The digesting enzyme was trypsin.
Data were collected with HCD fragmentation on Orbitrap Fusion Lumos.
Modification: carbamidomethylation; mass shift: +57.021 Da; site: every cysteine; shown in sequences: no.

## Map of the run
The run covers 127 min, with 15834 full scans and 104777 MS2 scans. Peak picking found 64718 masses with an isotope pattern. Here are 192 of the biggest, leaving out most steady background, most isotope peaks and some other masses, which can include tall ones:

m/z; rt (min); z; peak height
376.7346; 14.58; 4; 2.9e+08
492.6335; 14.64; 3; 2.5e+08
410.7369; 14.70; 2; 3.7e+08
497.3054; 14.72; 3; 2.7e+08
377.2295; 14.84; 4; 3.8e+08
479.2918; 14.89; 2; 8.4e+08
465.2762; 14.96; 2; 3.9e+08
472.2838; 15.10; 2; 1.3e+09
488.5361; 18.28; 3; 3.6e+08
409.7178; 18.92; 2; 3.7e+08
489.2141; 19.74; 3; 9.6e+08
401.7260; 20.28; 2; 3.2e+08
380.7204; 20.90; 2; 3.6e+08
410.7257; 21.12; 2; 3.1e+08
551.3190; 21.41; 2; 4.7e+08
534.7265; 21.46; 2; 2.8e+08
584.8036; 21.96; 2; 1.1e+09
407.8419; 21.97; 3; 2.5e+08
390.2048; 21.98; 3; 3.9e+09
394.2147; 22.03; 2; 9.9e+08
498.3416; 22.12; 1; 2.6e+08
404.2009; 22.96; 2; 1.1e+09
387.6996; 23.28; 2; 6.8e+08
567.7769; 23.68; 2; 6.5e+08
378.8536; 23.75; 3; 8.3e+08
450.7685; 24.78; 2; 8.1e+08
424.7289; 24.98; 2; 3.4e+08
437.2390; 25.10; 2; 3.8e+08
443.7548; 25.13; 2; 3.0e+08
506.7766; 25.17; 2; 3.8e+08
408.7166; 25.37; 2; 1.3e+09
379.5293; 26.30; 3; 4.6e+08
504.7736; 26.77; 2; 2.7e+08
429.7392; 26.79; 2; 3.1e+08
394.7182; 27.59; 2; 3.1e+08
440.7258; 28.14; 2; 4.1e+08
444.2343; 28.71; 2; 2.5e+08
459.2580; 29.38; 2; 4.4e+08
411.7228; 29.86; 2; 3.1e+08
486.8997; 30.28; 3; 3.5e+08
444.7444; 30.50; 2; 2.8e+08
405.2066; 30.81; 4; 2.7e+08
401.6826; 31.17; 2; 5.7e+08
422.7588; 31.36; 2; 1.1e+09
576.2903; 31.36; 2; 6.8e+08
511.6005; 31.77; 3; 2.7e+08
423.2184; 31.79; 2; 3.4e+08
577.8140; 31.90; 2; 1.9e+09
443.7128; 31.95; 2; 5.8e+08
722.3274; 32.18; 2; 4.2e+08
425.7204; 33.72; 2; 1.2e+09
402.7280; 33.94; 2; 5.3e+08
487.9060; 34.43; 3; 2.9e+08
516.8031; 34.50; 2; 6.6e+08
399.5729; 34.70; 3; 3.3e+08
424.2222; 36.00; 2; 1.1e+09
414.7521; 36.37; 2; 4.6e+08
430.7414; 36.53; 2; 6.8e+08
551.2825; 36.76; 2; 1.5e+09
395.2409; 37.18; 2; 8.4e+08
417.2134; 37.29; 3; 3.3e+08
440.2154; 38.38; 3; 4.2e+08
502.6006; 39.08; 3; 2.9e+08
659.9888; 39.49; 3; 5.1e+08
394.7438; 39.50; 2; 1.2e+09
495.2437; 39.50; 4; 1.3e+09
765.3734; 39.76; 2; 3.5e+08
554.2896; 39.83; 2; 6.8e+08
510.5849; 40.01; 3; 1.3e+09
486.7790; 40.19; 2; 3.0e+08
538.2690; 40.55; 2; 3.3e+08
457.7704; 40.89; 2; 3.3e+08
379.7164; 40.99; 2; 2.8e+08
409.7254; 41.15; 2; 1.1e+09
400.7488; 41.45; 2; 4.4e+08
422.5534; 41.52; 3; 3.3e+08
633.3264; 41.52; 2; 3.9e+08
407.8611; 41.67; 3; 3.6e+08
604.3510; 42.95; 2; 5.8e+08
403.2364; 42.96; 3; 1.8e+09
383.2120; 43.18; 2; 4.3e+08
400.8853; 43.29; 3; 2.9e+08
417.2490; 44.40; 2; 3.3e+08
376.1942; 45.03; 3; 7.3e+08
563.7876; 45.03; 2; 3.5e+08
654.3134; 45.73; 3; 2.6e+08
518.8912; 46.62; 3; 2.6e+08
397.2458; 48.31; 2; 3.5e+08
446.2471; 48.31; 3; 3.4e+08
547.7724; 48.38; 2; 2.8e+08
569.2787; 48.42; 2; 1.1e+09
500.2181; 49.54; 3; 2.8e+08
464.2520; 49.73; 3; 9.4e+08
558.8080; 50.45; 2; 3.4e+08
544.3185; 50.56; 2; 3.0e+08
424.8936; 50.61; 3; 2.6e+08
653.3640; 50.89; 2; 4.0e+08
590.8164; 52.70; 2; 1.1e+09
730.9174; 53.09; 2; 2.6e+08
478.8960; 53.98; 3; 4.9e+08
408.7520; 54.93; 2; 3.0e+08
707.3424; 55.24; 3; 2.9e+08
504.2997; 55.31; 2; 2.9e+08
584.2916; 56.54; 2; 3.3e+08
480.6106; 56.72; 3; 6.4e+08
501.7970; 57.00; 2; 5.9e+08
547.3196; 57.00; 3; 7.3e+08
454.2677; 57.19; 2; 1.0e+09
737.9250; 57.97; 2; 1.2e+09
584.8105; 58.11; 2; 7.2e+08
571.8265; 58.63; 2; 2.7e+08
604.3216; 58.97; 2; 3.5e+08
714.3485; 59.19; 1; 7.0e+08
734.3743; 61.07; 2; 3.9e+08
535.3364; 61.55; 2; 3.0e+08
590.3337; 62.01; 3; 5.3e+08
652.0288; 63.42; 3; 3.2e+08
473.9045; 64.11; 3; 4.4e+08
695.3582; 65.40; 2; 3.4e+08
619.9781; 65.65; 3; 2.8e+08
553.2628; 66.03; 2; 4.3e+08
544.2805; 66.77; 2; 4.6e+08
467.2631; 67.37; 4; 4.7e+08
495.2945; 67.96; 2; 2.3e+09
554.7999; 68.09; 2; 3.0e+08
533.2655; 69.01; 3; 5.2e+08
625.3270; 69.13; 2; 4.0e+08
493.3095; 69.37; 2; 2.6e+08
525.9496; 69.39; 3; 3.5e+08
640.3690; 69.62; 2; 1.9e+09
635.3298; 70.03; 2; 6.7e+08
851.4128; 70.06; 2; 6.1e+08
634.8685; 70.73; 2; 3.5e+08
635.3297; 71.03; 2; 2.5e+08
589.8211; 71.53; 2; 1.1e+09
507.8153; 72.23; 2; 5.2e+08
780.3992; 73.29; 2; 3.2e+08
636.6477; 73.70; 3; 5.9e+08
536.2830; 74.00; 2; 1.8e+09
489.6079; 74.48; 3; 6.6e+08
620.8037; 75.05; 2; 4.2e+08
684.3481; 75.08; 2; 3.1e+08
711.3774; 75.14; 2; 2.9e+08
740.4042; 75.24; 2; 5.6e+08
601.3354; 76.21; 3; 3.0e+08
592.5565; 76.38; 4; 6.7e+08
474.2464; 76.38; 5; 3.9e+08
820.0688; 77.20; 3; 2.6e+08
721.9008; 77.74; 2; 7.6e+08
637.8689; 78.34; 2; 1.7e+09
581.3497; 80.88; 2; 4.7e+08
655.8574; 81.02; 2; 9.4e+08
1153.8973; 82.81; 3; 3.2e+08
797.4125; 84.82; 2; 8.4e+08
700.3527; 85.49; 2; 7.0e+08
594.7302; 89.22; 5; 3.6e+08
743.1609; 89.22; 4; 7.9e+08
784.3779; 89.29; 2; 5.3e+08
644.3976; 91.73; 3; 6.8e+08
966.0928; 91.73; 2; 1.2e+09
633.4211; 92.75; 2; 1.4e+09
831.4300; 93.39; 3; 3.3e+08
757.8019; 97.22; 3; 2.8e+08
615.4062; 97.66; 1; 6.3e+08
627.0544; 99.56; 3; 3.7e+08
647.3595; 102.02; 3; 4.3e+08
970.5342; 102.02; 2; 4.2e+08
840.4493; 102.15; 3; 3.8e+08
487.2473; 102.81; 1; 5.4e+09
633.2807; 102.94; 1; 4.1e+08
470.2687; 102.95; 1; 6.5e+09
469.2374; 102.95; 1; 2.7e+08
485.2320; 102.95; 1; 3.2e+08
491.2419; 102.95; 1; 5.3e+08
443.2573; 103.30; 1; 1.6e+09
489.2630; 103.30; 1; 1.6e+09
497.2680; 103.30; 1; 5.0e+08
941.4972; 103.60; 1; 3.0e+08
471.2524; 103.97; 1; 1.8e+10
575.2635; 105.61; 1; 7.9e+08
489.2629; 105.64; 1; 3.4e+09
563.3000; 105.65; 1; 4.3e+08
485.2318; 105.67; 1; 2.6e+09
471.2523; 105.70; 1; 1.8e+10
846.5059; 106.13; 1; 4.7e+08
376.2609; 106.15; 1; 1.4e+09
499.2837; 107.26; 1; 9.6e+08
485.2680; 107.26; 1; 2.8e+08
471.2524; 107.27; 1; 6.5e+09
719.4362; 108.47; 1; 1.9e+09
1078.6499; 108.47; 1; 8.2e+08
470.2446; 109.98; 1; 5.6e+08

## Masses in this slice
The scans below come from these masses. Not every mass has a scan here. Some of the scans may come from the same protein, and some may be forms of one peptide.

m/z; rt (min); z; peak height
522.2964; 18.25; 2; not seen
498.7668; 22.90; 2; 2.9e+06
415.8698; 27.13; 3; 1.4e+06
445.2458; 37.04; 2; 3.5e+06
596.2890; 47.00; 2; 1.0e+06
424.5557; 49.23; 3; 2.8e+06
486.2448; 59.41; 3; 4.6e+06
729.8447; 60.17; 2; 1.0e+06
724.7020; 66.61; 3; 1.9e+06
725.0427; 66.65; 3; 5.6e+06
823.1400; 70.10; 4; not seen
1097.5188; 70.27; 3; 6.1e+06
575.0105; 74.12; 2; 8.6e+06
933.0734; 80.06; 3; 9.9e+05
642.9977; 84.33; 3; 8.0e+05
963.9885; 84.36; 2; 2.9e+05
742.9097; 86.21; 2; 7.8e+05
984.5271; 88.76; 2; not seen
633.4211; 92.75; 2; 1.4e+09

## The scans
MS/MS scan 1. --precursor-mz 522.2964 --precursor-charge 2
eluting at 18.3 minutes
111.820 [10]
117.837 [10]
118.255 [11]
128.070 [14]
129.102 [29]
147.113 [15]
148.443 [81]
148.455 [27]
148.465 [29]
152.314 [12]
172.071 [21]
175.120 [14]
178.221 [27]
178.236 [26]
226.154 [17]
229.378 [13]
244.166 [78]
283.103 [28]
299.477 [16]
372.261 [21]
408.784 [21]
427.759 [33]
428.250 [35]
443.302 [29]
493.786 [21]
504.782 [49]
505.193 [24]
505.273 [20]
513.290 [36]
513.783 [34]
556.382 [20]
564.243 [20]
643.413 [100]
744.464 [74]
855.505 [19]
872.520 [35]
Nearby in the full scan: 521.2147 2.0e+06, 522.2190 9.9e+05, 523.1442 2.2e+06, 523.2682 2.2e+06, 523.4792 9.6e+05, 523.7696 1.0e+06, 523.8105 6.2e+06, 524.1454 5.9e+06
Leading candidate: GNQTSIAKPK
Confidence: almost certain
Interpreted peaks: 147.11 -> y1, 244.17 -> y2, 372.26 -> y3, 443.30 -> y4, 556.38 -> y5, 643.41 -> y6, 744.46 -> y7, 872.52 -> y8, 493.79 -> y9++, 172.07 -> b2, 129.10 -> y1-H2O, 226.15 -> y2-H2O, 427.76 -> y8-H2O++, 428.25 -> y8-NH3++, 283.10 -> b3-NH3, 513.29 -> precursor-H2O++, 513.78 -> precursor-NH3++

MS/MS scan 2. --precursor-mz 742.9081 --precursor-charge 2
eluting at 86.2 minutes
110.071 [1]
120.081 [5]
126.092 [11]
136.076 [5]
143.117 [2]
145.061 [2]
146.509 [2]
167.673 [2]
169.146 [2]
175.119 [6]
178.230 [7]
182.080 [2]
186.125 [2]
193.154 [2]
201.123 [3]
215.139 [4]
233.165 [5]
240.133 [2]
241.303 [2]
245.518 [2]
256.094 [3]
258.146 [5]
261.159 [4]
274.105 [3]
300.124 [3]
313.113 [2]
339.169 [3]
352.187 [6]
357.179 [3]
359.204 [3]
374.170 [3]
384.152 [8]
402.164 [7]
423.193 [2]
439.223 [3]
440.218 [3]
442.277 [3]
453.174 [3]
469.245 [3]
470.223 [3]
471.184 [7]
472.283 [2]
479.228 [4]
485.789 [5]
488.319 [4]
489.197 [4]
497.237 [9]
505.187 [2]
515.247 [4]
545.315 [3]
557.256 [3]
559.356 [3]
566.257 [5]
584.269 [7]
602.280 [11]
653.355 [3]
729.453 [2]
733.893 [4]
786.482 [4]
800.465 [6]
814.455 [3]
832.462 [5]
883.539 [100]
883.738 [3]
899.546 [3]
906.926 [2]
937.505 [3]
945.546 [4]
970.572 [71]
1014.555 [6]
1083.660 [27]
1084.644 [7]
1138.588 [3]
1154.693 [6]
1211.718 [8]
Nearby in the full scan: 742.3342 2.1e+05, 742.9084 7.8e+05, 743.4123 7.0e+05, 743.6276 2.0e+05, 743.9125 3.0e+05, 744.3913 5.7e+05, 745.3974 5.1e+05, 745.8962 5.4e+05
Leading candidate: GSEGALSPGGLASLLR
Confidence: almost certain
Interpreted peaks: 175.12 -> y1, 488.32 -> y4, 559.36 -> y5, 729.45 -> y7, 786.48 -> y8, 883.54 -> y9, 442.28 -> y9++, 970.57 -> y10, 485.79 -> y10++, 1083.66 -> y11, 1154.69 -> y12, 1211.72 -> y13, 145.06 -> b2, 274.11 -> b3, 402.16 -> b5, 515.25 -> b6, 602.28 -> b7, 256.09 -> b3-H2O, 313.11 -> b4-H2O, 384.15 -> b5-H2O, 497.24 -> b6-H2O, 584.27 -> b7-H2O, 374.17 -> a5, 733.89 -> precursor-H2O++, 201.12 -> internal LS

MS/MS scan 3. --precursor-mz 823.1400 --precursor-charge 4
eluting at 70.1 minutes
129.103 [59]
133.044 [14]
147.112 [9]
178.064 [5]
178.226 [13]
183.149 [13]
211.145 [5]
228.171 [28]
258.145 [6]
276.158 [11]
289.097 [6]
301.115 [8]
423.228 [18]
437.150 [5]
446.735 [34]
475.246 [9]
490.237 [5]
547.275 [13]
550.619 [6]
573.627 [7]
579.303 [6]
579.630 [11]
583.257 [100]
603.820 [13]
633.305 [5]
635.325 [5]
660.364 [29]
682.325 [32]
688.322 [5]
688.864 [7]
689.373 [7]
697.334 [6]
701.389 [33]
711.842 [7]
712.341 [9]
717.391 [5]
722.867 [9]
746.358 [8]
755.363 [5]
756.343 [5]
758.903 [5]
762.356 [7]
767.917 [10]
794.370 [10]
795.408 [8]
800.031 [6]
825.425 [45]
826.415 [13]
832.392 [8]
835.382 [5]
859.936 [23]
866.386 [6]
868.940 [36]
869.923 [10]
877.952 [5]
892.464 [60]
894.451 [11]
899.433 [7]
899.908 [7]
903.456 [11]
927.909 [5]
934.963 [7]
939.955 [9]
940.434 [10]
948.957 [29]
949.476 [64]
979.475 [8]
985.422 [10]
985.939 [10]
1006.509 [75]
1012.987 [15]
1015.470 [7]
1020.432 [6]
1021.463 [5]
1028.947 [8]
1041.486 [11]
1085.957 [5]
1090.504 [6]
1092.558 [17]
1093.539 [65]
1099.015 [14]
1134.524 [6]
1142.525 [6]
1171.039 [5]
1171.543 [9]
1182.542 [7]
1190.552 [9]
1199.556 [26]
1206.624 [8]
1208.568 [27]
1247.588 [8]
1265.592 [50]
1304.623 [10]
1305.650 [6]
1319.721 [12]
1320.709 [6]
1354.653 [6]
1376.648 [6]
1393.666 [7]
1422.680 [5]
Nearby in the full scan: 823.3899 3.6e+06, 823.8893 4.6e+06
Leading candidate: VKPTELCAGHLIGGTDSCQGDSGGPLVCFEK
Confidence: almost certain
Interpreted peaks: 147.11 -> y1, 276.16 -> y2, 423.23 -> y3, 583.26 -> y4, 682.33 -> y5, 795.41 -> y6, 892.46 -> y7, 446.74 -> y7++, 949.48 -> y8, 475.25 -> y8++, 1006.51 -> y9, 1208.57 -> y11, 1265.59 -> y12, 633.31 -> y12++, 1393.67 -> y13, 697.33 -> y13++, 1021.46 -> y29+++, 228.17 -> b2, 1093.54 -> b10, 547.28 -> b10++, 1206.62 -> b11, 603.82 -> b11++, 1319.72 -> b12, 660.36 -> b12++, 688.86 -> b13++, 717.39 -> b14++, 767.92 -> b15++, 825.43 -> b16++, 550.62 -> b16+++, 868.94 -> b17++, 579.63 -> b17+++, 948.96 -> b18++, 1012.99 -> b19++, 1041.49 -> b20++, 1099.02 -> b21++, 1142.53 -> b22++, 1171.04 -> b23++, 1199.56 -> b24++, 800.03 -> b24+++, 832.39 -> b25+++, 1304.62 -> b26++, 129.10 -> y1-H2O, 258.15 -> y2-H2O, 1190.55 -> y11-H2O, 1247.59 -> y12-H2O, 688.32 -> y13-H2O++, 211.15 -> b2-NH3, 758.90 -> b15-H2O++, 859.94 -> b17-H2O++, 939.96 -> b18-H2O++, 940.43 -> b18-NH3++, 1090.50 -> b21-NH3++, 289.10 -> internal CQ, 301.12 -> internal QGD, 437.15 -> internal CFE, 746.36 -> internal PLVCFE, 133.04 -> imm C(cam), 1171.54 -> b23++ isotope

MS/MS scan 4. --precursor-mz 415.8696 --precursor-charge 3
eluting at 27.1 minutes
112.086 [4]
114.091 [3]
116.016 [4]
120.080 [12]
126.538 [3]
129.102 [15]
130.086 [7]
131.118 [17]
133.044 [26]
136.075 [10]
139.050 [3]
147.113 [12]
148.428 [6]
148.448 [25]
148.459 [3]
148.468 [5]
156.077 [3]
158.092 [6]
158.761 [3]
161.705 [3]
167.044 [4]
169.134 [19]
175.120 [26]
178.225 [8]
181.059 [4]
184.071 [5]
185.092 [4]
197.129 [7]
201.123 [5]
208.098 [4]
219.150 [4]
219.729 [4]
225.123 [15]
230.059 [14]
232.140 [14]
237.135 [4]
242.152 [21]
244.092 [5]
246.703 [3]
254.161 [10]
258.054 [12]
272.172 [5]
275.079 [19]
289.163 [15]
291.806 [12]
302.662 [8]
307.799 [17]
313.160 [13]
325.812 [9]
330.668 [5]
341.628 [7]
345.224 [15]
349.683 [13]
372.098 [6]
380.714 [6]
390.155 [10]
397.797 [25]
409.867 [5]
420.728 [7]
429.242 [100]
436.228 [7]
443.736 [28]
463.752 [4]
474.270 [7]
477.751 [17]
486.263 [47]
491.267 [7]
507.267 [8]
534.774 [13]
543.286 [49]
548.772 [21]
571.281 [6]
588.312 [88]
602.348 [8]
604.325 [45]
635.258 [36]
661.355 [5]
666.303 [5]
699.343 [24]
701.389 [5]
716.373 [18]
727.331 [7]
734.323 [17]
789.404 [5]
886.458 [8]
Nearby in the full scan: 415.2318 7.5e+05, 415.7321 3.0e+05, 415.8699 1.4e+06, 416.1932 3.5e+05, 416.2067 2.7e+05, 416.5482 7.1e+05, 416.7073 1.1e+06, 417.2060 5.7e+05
Leading candidate: CNNPRPAFGGR
Confidence: almost certain
Interpreted peaks: 175.12 -> y1, 232.14 -> y2, 289.16 -> y3, 436.23 -> y4, 507.27 -> y5, 604.33 -> y6, 302.66 -> y6++, 380.71 -> y7++, 429.24 -> y8++, 486.26 -> y9++, 543.29 -> y10++, 275.08 -> b2, 158.09 -> y1-NH3, 420.73 -> y8-NH3++, 477.75 -> y9-NH3++, 534.77 -> y10-NH3++, 258.05 -> b2-NH3, 372.10 -> b3-NH3, 133.04 -> a1, 409.87 -> precursor-H2O+++, 112.09 -> imm R-NH3, 120.08 -> imm F

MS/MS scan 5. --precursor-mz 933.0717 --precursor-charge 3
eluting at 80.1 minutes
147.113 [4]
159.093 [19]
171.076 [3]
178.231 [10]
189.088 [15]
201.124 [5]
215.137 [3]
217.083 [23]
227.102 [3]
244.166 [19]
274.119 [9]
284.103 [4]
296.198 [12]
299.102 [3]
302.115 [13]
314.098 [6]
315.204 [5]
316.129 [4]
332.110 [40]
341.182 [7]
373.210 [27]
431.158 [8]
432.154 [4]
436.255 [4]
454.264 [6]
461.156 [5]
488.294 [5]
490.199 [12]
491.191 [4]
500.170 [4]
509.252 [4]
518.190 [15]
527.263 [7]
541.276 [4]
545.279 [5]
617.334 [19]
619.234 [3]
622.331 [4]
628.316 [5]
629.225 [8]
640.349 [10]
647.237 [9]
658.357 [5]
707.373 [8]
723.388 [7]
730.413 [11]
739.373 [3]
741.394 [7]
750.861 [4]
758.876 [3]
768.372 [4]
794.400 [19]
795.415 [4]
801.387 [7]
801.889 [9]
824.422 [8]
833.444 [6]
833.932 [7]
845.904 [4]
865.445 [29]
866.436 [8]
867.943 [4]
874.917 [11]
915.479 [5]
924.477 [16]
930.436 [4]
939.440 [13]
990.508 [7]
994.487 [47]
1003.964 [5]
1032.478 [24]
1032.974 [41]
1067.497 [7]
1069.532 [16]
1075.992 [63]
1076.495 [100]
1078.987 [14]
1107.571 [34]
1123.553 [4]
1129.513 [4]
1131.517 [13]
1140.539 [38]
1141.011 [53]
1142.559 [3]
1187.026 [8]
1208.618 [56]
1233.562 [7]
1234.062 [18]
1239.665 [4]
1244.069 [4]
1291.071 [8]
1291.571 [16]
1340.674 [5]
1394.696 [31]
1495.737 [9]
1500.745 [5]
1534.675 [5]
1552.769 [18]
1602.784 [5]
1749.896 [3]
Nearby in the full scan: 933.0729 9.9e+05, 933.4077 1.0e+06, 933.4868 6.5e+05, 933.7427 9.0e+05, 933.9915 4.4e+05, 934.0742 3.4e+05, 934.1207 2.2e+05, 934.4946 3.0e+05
Leading candidate: SEDWESGEEFTCTVAHSDLPFPEK
Confidence: almost certain
Interpreted peaks: 147.11 -> y1, 373.21 -> y3, 617.33 -> y5, 730.41 -> y6, 1069.53 -> y9, 1340.67 -> y12, 750.86 -> y13++, 801.39 -> y14++, 874.92 -> y15++, 939.44 -> y16++, 1003.96 -> y17++, 1032.48 -> y18++, 1075.99 -> y19++, 1233.56 -> y21++, 1291.07 -> y22++, 217.08 -> b2, 332.11 -> b3, 518.19 -> b4, 647.24 -> b5, 1123.55 -> y10-NH3, 930.44 -> y16-H2O++, 1131.52 -> y20-H2O++, 314.10 -> b3-H2O, 500.17 -> b4-H2O, 629.23 -> b5-H2O, 189.09 -> a2, 490.20 -> a4, 619.23 -> a5, 431.16 -> internal EDW, 159.09 -> imm W, 801.89 -> y14++ isotope, 1032.97 -> y18++ isotope, 1076.50 -> y19++ isotope, 1234.06 -> y21++ isotope, 1291.57 -> y22++ isotope

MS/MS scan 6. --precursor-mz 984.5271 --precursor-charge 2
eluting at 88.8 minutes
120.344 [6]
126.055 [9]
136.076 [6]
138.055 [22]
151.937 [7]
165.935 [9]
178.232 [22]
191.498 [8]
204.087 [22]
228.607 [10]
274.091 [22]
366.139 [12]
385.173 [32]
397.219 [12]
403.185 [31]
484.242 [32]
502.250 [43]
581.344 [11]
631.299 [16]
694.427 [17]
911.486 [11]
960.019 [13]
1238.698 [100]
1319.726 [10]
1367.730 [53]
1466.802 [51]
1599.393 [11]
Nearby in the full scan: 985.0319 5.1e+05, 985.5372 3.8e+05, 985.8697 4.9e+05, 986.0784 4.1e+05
Leading candidate: VSDTVVEPYNAVLALHQL
Confidence: highly likely
Interpreted peaks: 397.22 -> y3, 581.34 -> y5, 694.43 -> y6, 1238.70 -> y11, 1367.73 -> y12, 1466.80 -> y13, 403.19 -> b4, 502.25 -> b5, 385.17 -> b4-H2O, 484.24 -> b5-H2O, 136.08 -> imm Y

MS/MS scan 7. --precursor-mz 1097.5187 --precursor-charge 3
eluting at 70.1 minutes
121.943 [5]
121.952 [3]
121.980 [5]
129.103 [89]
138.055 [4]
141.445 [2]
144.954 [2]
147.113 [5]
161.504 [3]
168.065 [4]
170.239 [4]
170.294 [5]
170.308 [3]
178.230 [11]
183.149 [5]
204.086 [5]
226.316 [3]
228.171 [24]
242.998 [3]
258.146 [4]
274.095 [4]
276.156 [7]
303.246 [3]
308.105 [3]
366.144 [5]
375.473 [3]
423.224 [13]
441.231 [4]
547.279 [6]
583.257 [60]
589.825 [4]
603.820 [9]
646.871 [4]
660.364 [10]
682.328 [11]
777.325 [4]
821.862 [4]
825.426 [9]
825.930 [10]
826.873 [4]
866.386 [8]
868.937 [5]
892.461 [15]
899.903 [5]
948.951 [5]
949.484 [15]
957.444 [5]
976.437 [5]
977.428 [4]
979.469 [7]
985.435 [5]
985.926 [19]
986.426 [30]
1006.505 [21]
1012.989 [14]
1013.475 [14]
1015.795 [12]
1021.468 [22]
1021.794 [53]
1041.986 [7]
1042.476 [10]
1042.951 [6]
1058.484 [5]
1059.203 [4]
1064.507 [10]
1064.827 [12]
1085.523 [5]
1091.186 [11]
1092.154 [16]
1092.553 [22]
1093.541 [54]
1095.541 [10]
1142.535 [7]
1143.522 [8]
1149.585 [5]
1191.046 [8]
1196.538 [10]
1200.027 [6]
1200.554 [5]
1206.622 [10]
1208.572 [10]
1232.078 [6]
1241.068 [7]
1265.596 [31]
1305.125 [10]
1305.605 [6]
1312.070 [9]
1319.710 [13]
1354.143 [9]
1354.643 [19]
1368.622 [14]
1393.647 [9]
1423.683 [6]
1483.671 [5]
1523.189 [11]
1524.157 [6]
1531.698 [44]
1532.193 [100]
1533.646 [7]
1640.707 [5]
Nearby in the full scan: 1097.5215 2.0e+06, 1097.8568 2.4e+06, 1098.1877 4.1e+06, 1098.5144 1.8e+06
Leading candidate: VKPTELCAGHLIGGTDSCQGDSGGPLVCFEK with an M+1 precursor
Confidence: about even
Close rivals: VKPTELCAGHLIGGTDSCQ[Deamidated]GDSGGPLVCFEK (about even)
Interpreted peaks (top candidate): 147.11 -> y1, 276.16 -> y2, 423.22 -> y3, 583.26 -> y4, 682.33 -> y5, 892.46 -> y7, 949.48 -> y8, 1006.51 -> y9, 1208.57 -> y11, 1265.60 -> y12, 1393.65 -> y13, 1640.71 -> y15, 985.93 -> y19++, 1042.48 -> y20++, 1531.70 -> y29++, 1021.47 -> y29+++, 228.17 -> b2, 1093.54 -> b10, 547.28 -> b10++, 1206.62 -> b11, 603.82 -> b11++, 1319.71 -> b12, 660.36 -> b12++, 825.43 -> b16++, 868.94 -> b17++, 948.95 -> b18++, 1012.99 -> b19++, 1142.54 -> b22++, 1354.14 -> b27++, 129.10 -> y1-H2O, 258.15 -> y2-H2O, 1523.19 -> y29-NH3++, 441.23 -> b8-H2O++, 1191.05 -> b24-NH3++, 1091.19 -> precursor-H2O+++, 308.11 -> internal CF, 825.93 -> b16++ isotope, 986.43 -> y19++ isotope, 1021.79 -> y29+++ isotope, 1354.64 -> b27++ isotope, 1532.19 -> y29++ isotope

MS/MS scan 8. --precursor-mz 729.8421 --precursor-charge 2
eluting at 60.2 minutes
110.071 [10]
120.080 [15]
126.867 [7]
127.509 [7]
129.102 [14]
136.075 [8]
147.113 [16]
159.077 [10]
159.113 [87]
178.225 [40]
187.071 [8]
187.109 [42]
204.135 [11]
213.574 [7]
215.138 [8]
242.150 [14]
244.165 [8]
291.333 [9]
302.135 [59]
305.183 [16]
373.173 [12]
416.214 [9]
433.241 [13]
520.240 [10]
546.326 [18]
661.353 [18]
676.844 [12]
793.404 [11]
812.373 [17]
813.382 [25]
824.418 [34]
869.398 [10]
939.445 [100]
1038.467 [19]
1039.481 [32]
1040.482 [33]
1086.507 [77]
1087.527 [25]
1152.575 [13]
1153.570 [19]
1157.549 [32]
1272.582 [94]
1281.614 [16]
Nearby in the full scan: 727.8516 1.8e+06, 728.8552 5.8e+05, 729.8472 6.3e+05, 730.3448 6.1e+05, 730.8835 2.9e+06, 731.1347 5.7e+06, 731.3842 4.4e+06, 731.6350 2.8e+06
Leading candidate: SVDAFDYDLQTGK
Confidence: almost certain
Interpreted peaks: 147.11 -> y1, 204.14 -> y2, 305.18 -> y3, 433.24 -> y4, 546.33 -> y5, 661.35 -> y6, 824.42 -> y7, 939.45 -> y8, 1086.51 -> y9, 1157.55 -> y10, 1272.58 -> y11, 187.11 -> b2, 302.14 -> b3, 373.17 -> b4, 520.24 -> b5, 129.10 -> y1-H2O, 416.21 -> y4-NH3, 159.11 -> a2, 159.08 -> internal TG, 187.07 -> internal DA, 242.15 -> internal LQ, 120.08 -> imm F, 136.08 -> imm Y

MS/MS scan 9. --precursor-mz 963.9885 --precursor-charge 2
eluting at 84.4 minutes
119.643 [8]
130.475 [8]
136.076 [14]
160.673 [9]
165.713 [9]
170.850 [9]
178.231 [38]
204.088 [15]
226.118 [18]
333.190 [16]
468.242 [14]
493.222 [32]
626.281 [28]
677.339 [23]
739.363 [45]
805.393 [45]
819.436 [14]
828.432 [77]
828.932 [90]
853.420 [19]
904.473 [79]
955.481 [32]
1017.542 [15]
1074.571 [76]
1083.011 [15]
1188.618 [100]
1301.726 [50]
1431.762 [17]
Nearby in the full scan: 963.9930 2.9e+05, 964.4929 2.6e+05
Leading candidate: VGDPQELNGIVQALCGTR
Confidence: almost certain
Interpreted peaks: 333.19 -> y3, 493.22 -> y4, 677.34 -> y6, 805.39 -> y7, 904.47 -> y8, 1017.54 -> y9, 1074.57 -> y10, 1188.62 -> y11, 828.43 -> y15++, 626.28 -> b6, 739.36 -> b7, 853.42 -> b8, 819.44 -> y15-H2O++, 955.48 -> precursor-NH3++, 226.12 -> internal PQ, 828.93 -> y15++ isotope

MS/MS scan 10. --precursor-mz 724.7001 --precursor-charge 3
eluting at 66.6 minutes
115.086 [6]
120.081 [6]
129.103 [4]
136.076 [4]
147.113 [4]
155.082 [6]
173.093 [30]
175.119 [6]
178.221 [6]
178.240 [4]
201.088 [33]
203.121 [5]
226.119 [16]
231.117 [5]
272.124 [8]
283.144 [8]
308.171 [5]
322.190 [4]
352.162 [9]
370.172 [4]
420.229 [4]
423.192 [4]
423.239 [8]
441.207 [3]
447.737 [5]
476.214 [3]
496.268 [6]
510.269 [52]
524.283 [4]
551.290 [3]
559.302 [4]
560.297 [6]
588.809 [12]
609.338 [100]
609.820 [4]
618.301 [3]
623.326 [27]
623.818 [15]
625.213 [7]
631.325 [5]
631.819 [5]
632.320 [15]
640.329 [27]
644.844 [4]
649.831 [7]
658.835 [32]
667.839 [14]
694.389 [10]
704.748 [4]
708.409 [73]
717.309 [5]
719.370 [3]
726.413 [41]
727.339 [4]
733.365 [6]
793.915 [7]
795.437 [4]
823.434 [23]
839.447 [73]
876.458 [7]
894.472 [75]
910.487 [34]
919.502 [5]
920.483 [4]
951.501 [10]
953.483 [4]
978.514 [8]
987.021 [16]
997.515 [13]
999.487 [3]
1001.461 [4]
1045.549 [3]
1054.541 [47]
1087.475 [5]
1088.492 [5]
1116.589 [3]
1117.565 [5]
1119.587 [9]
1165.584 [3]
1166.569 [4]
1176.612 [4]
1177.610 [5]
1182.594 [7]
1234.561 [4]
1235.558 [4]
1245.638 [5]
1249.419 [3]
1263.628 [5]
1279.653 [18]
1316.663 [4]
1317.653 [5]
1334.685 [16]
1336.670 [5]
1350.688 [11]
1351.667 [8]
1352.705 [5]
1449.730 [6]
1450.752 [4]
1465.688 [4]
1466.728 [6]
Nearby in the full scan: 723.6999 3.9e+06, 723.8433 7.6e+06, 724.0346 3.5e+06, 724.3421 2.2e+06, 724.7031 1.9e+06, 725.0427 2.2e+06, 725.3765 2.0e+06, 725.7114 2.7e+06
Leading candidate: unknown

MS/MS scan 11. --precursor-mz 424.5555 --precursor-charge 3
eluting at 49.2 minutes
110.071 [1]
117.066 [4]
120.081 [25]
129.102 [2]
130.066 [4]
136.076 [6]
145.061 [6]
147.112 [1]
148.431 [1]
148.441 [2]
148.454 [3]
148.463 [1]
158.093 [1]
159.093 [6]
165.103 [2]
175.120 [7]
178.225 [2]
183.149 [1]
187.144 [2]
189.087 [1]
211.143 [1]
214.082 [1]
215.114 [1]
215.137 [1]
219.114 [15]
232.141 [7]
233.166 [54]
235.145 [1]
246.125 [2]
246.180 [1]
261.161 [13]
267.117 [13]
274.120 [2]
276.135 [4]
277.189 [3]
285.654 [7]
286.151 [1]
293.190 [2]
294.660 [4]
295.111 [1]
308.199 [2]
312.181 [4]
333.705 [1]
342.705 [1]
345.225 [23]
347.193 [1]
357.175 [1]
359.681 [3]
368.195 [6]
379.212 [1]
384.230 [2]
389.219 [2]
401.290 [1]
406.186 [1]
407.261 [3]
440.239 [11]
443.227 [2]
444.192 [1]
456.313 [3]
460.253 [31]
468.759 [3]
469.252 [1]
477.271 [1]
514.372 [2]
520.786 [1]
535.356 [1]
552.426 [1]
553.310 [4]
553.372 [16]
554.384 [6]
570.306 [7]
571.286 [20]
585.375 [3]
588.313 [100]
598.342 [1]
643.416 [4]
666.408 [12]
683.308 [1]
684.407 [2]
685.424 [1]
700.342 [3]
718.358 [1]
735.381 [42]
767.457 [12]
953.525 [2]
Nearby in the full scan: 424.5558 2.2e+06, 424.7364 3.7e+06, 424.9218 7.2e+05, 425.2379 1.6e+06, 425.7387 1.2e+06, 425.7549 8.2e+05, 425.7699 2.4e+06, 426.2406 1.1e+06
Leading candidate: SGSSWTLIQHR
Confidence: highly likely
Interpreted peaks: 175.12 -> y1, 312.18 -> y2, 440.24 -> y3, 666.41 -> y5, 333.71 -> y5++, 767.46 -> y6, 384.23 -> y6++, 953.53 -> y7, 477.27 -> y7++, 520.79 -> y8++, 145.06 -> b2, 158.09 -> y1-NH3, 468.76 -> y7-NH3++, 214.08 -> b3-H2O, 117.07 -> a2, 110.07 -> imm H, 159.09 -> imm W

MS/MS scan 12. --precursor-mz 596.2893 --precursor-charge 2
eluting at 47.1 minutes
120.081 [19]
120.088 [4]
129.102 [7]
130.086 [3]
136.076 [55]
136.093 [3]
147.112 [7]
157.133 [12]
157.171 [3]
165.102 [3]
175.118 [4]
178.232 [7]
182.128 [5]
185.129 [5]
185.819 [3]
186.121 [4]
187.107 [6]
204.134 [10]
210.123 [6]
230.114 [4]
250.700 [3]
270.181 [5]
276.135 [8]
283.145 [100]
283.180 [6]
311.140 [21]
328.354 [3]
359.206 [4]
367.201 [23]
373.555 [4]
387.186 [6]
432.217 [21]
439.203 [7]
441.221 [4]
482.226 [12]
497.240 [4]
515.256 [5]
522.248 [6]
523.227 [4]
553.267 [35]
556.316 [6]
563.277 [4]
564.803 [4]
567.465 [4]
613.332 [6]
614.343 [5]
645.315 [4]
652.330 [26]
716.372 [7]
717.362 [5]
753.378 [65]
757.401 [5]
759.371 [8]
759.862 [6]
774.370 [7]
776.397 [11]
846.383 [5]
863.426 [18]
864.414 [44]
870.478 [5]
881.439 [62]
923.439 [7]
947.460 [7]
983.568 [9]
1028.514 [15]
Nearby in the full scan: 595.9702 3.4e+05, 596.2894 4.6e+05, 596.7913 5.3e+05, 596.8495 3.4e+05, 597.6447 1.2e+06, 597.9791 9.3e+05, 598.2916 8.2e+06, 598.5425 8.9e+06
Leading candidate: YFQTVADYGK
Confidence: almost certain
Interpreted peaks: 147.11 -> y1, 204.13 -> y2, 367.20 -> y3, 482.23 -> y4, 553.27 -> y5, 652.33 -> y6, 753.38 -> y7, 881.44 -> y8, 441.22 -> y8++, 1028.51 -> y9, 311.14 -> b2, 439.20 -> b3, 129.10 -> y1-H2O, 130.09 -> y1-NH3, 187.11 -> y2-NH3, 863.43 -> y8-H2O, 864.41 -> y8-NH3, 432.22 -> y8-H2O++, 523.23 -> b4-NH3, 283.15 -> a2, 230.11 -> internal QT, 276.14 -> internal FQ, 387.19 -> internal TVAD, 120.08 -> imm F, 136.08 -> imm Y

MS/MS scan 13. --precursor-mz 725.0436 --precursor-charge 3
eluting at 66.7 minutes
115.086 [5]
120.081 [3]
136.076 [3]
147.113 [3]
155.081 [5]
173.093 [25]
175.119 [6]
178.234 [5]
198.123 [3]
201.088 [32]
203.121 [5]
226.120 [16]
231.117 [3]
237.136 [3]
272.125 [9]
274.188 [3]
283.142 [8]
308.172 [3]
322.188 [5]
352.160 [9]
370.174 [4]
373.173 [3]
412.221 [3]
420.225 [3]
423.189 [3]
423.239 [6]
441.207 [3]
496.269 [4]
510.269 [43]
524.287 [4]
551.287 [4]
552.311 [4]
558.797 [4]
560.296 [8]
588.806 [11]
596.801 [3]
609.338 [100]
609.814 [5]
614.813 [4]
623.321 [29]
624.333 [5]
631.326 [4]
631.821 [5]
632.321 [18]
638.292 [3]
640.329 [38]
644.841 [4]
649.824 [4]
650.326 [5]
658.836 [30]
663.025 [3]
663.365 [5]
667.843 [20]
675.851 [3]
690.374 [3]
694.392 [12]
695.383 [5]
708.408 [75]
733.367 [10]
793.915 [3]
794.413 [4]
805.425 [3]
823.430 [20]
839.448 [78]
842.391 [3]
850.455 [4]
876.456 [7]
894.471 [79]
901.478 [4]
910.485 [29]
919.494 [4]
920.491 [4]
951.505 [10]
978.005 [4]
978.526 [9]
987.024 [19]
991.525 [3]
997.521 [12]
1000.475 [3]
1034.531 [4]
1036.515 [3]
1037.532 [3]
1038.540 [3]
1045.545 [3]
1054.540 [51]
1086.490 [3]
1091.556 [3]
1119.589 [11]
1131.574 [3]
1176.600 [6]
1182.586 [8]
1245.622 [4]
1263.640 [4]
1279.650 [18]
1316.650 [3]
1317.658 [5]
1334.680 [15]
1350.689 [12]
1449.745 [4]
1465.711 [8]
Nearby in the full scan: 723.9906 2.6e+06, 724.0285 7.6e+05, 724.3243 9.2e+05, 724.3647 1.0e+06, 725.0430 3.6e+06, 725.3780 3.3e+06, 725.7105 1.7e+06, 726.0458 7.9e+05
Leading candidate: AEATTLHVAPQGSAMVVSTFR
Confidence: almost certain
Interpreted peaks: 175.12 -> y1, 322.19 -> y2, 423.24 -> y3, 510.27 -> y4, 609.34 -> y5, 708.41 -> y6, 839.45 -> y7, 420.23 -> y7++, 910.49 -> y8, 997.52 -> y9, 1054.54 -> y10, 1182.59 -> y11, 1279.65 -> y12, 640.33 -> y12++, 1350.69 -> y13, 675.85 -> y13++, 1449.75 -> y14, 793.92 -> y15++, 850.46 -> y16++, 951.51 -> y18++, 987.02 -> y19++, 201.09 -> b2, 272.13 -> b3, 373.17 -> b4, 823.43 -> b8, 412.22 -> b8++, 894.47 -> b9, 991.53 -> b10, 496.27 -> b10++, 1119.59 -> b11, 560.30 -> b11++, 1176.60 -> b12, 588.81 -> b12++, 1263.64 -> b13, 632.32 -> b13++, 1334.68 -> b14, 667.84 -> b14++, 1465.71 -> b15, 733.37 -> b15++, 631.33 -> y12-H2O++, 631.82 -> y12-NH3++, 978.01 -> y19-H2O++, 805.43 -> b8-H2O, 876.46 -> b9-H2O, 551.29 -> b11-H2O++, 1245.62 -> b13-H2O, 623.32 -> b13-H2O++, 1316.65 -> b14-H2O, 1317.66 -> b14-NH3, 658.84 -> b14-H2O++, 173.09 -> a2, 198.12 -> internal PQ-CO, 203.12 -> internal MV-CO, 226.12 -> internal PQ, 231.12 -> internal MV, 237.14 -> internal HV, 283.14 -> internal PQG, 308.17 -> internal HVA, 370.17 -> internal PQGS, 120.08 -> imm F, 794.41 -> y15++ isotope

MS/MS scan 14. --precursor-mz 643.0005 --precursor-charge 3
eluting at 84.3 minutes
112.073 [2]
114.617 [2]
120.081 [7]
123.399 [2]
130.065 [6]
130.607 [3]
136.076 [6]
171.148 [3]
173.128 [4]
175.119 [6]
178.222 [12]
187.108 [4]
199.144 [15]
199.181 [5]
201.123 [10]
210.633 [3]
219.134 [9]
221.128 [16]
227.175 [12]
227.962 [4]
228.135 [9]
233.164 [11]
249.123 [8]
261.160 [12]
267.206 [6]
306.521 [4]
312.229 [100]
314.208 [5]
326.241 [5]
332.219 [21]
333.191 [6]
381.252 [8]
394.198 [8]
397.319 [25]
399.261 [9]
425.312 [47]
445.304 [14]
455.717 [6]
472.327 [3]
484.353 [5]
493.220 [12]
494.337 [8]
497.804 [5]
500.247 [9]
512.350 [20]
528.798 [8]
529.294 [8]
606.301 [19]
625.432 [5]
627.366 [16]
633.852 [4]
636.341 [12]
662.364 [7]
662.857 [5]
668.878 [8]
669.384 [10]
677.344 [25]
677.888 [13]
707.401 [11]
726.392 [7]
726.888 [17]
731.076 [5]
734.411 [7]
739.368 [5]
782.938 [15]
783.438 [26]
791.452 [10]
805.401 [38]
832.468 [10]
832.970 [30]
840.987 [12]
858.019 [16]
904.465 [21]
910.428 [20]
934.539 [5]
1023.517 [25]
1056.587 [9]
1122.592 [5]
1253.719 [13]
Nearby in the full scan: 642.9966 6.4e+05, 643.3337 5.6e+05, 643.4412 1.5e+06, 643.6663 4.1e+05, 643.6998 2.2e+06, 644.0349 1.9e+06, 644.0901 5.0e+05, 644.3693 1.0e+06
Same neutral mass as scan 9, at another charge and at about the same time. Recurring here: scan 9's b7, y3, y4, y6, y7 and y8.
Leading candidate: VGDPQELNGIVQALCGTR
Confidence: highly likely
Interpreted peaks: 175.12 -> y1, 333.19 -> y3, 493.22 -> y4, 606.30 -> y5, 677.34 -> y6, 805.40 -> y7, 904.47 -> y8, 739.37 -> b7, 910.43 -> b9, 1023.52 -> b10, 1122.59 -> b11, 394.20 -> y7-H2O++

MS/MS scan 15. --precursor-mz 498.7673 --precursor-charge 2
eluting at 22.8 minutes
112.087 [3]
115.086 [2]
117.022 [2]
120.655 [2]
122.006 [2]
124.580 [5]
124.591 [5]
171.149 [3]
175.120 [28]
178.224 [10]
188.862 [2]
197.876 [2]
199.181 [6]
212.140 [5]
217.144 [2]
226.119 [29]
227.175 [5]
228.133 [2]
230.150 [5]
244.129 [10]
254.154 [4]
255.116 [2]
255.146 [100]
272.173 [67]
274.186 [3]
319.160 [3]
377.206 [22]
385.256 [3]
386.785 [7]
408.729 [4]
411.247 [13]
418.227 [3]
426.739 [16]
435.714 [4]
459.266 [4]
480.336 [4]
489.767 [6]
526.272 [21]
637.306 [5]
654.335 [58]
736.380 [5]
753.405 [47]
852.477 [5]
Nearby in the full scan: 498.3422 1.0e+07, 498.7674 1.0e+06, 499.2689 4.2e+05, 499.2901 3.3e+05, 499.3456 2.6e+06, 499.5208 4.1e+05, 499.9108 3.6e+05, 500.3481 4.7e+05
Leading candidate: GSVVQDHVR
Confidence: almost certain
Interpreted peaks: 175.12 -> y1, 274.19 -> y2, 411.25 -> y3, 526.27 -> y4, 654.34 -> y5, 753.41 -> y6, 377.21 -> y6++, 852.48 -> y7, 426.74 -> y7++, 244.13 -> b3, 637.31 -> y5-NH3, 319.16 -> y5-NH3++, 736.38 -> y6-NH3, 418.23 -> y7-NH3++, 226.12 -> b3-H2O, 489.77 -> precursor-H2O++, 228.13 -> internal VQ, 112.09 -> imm R-NH3

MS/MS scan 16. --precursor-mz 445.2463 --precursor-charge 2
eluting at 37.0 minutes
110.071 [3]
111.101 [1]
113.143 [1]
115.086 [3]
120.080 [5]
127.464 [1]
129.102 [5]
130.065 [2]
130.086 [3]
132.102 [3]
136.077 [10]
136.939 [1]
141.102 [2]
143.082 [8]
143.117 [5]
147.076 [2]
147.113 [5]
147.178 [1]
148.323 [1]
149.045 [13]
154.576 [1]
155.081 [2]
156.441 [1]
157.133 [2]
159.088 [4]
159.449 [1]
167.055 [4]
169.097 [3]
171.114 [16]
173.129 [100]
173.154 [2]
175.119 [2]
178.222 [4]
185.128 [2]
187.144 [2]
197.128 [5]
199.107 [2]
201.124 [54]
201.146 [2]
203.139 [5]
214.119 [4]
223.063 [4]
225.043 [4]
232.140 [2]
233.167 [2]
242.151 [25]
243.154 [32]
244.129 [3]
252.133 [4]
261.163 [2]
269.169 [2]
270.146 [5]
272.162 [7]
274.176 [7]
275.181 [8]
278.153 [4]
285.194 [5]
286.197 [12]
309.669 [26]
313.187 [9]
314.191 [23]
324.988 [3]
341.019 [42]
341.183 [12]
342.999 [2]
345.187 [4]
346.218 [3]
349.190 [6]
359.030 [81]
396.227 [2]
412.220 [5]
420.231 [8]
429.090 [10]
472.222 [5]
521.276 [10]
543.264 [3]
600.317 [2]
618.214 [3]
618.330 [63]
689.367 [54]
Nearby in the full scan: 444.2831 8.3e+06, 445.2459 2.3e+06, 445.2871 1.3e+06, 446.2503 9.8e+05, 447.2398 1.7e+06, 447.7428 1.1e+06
Leading candidate: SLAPTAAMK
Confidence: almost certain
Interpreted peaks: 147.11 -> y1, 278.15 -> y2, 349.19 -> y3, 420.23 -> y4, 521.28 -> y5, 618.33 -> y6, 309.67 -> y6++, 689.37 -> y7, 345.19 -> y7++, 201.12 -> b2, 272.16 -> b3, 129.10 -> y1-H2O, 130.09 -> y1-NH3, 252.13 -> y5-H2O++, 600.32 -> y6-H2O, 173.13 -> a2, 115.09 -> internal AA-CO, 141.10 -> internal AP-CO, 143.08 -> internal AA, 157.13 -> internal LA-CO, 169.10 -> internal AP, 171.11 -> internal PT-CO, 185.13 -> internal LA, 199.11 -> internal PT, 244.13 -> internal TAA, 270.15 -> internal APT, 341.18 -> internal APTA, 472.22 -> internal PTAAM

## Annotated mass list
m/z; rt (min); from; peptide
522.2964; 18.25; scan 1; GNQTSIAKPK
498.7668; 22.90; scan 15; GSVVQDHVR
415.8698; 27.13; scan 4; CNNPRPAFGGR
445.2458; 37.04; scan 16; SLAPTAAMK
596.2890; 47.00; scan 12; YFQTVADYGK
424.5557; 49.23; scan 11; SGSSWTLIQHR
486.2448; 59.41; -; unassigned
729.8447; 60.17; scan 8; SVDAFDYDLQTGK
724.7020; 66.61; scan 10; unassigned
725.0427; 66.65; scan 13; AEATTLHVAPQGSAMVVSTFR
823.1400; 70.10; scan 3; VKPTELCAGHLIGGTDSCQGDSGGPLVCFEK
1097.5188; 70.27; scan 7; VKPTELCAGHLIGGTDSCQGDSGGPLVCFEK with an M+1 precursor (uncertain)
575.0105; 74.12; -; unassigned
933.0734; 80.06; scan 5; SEDWESGEEFTCTVAHSDLPFPEK
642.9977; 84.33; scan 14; VGDPQELNGIVQALCGTR
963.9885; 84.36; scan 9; VGDPQELNGIVQALCGTR
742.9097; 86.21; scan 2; GSEGALSPGGLASLLR
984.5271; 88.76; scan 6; VSDTVVEPYNAVLALHQL
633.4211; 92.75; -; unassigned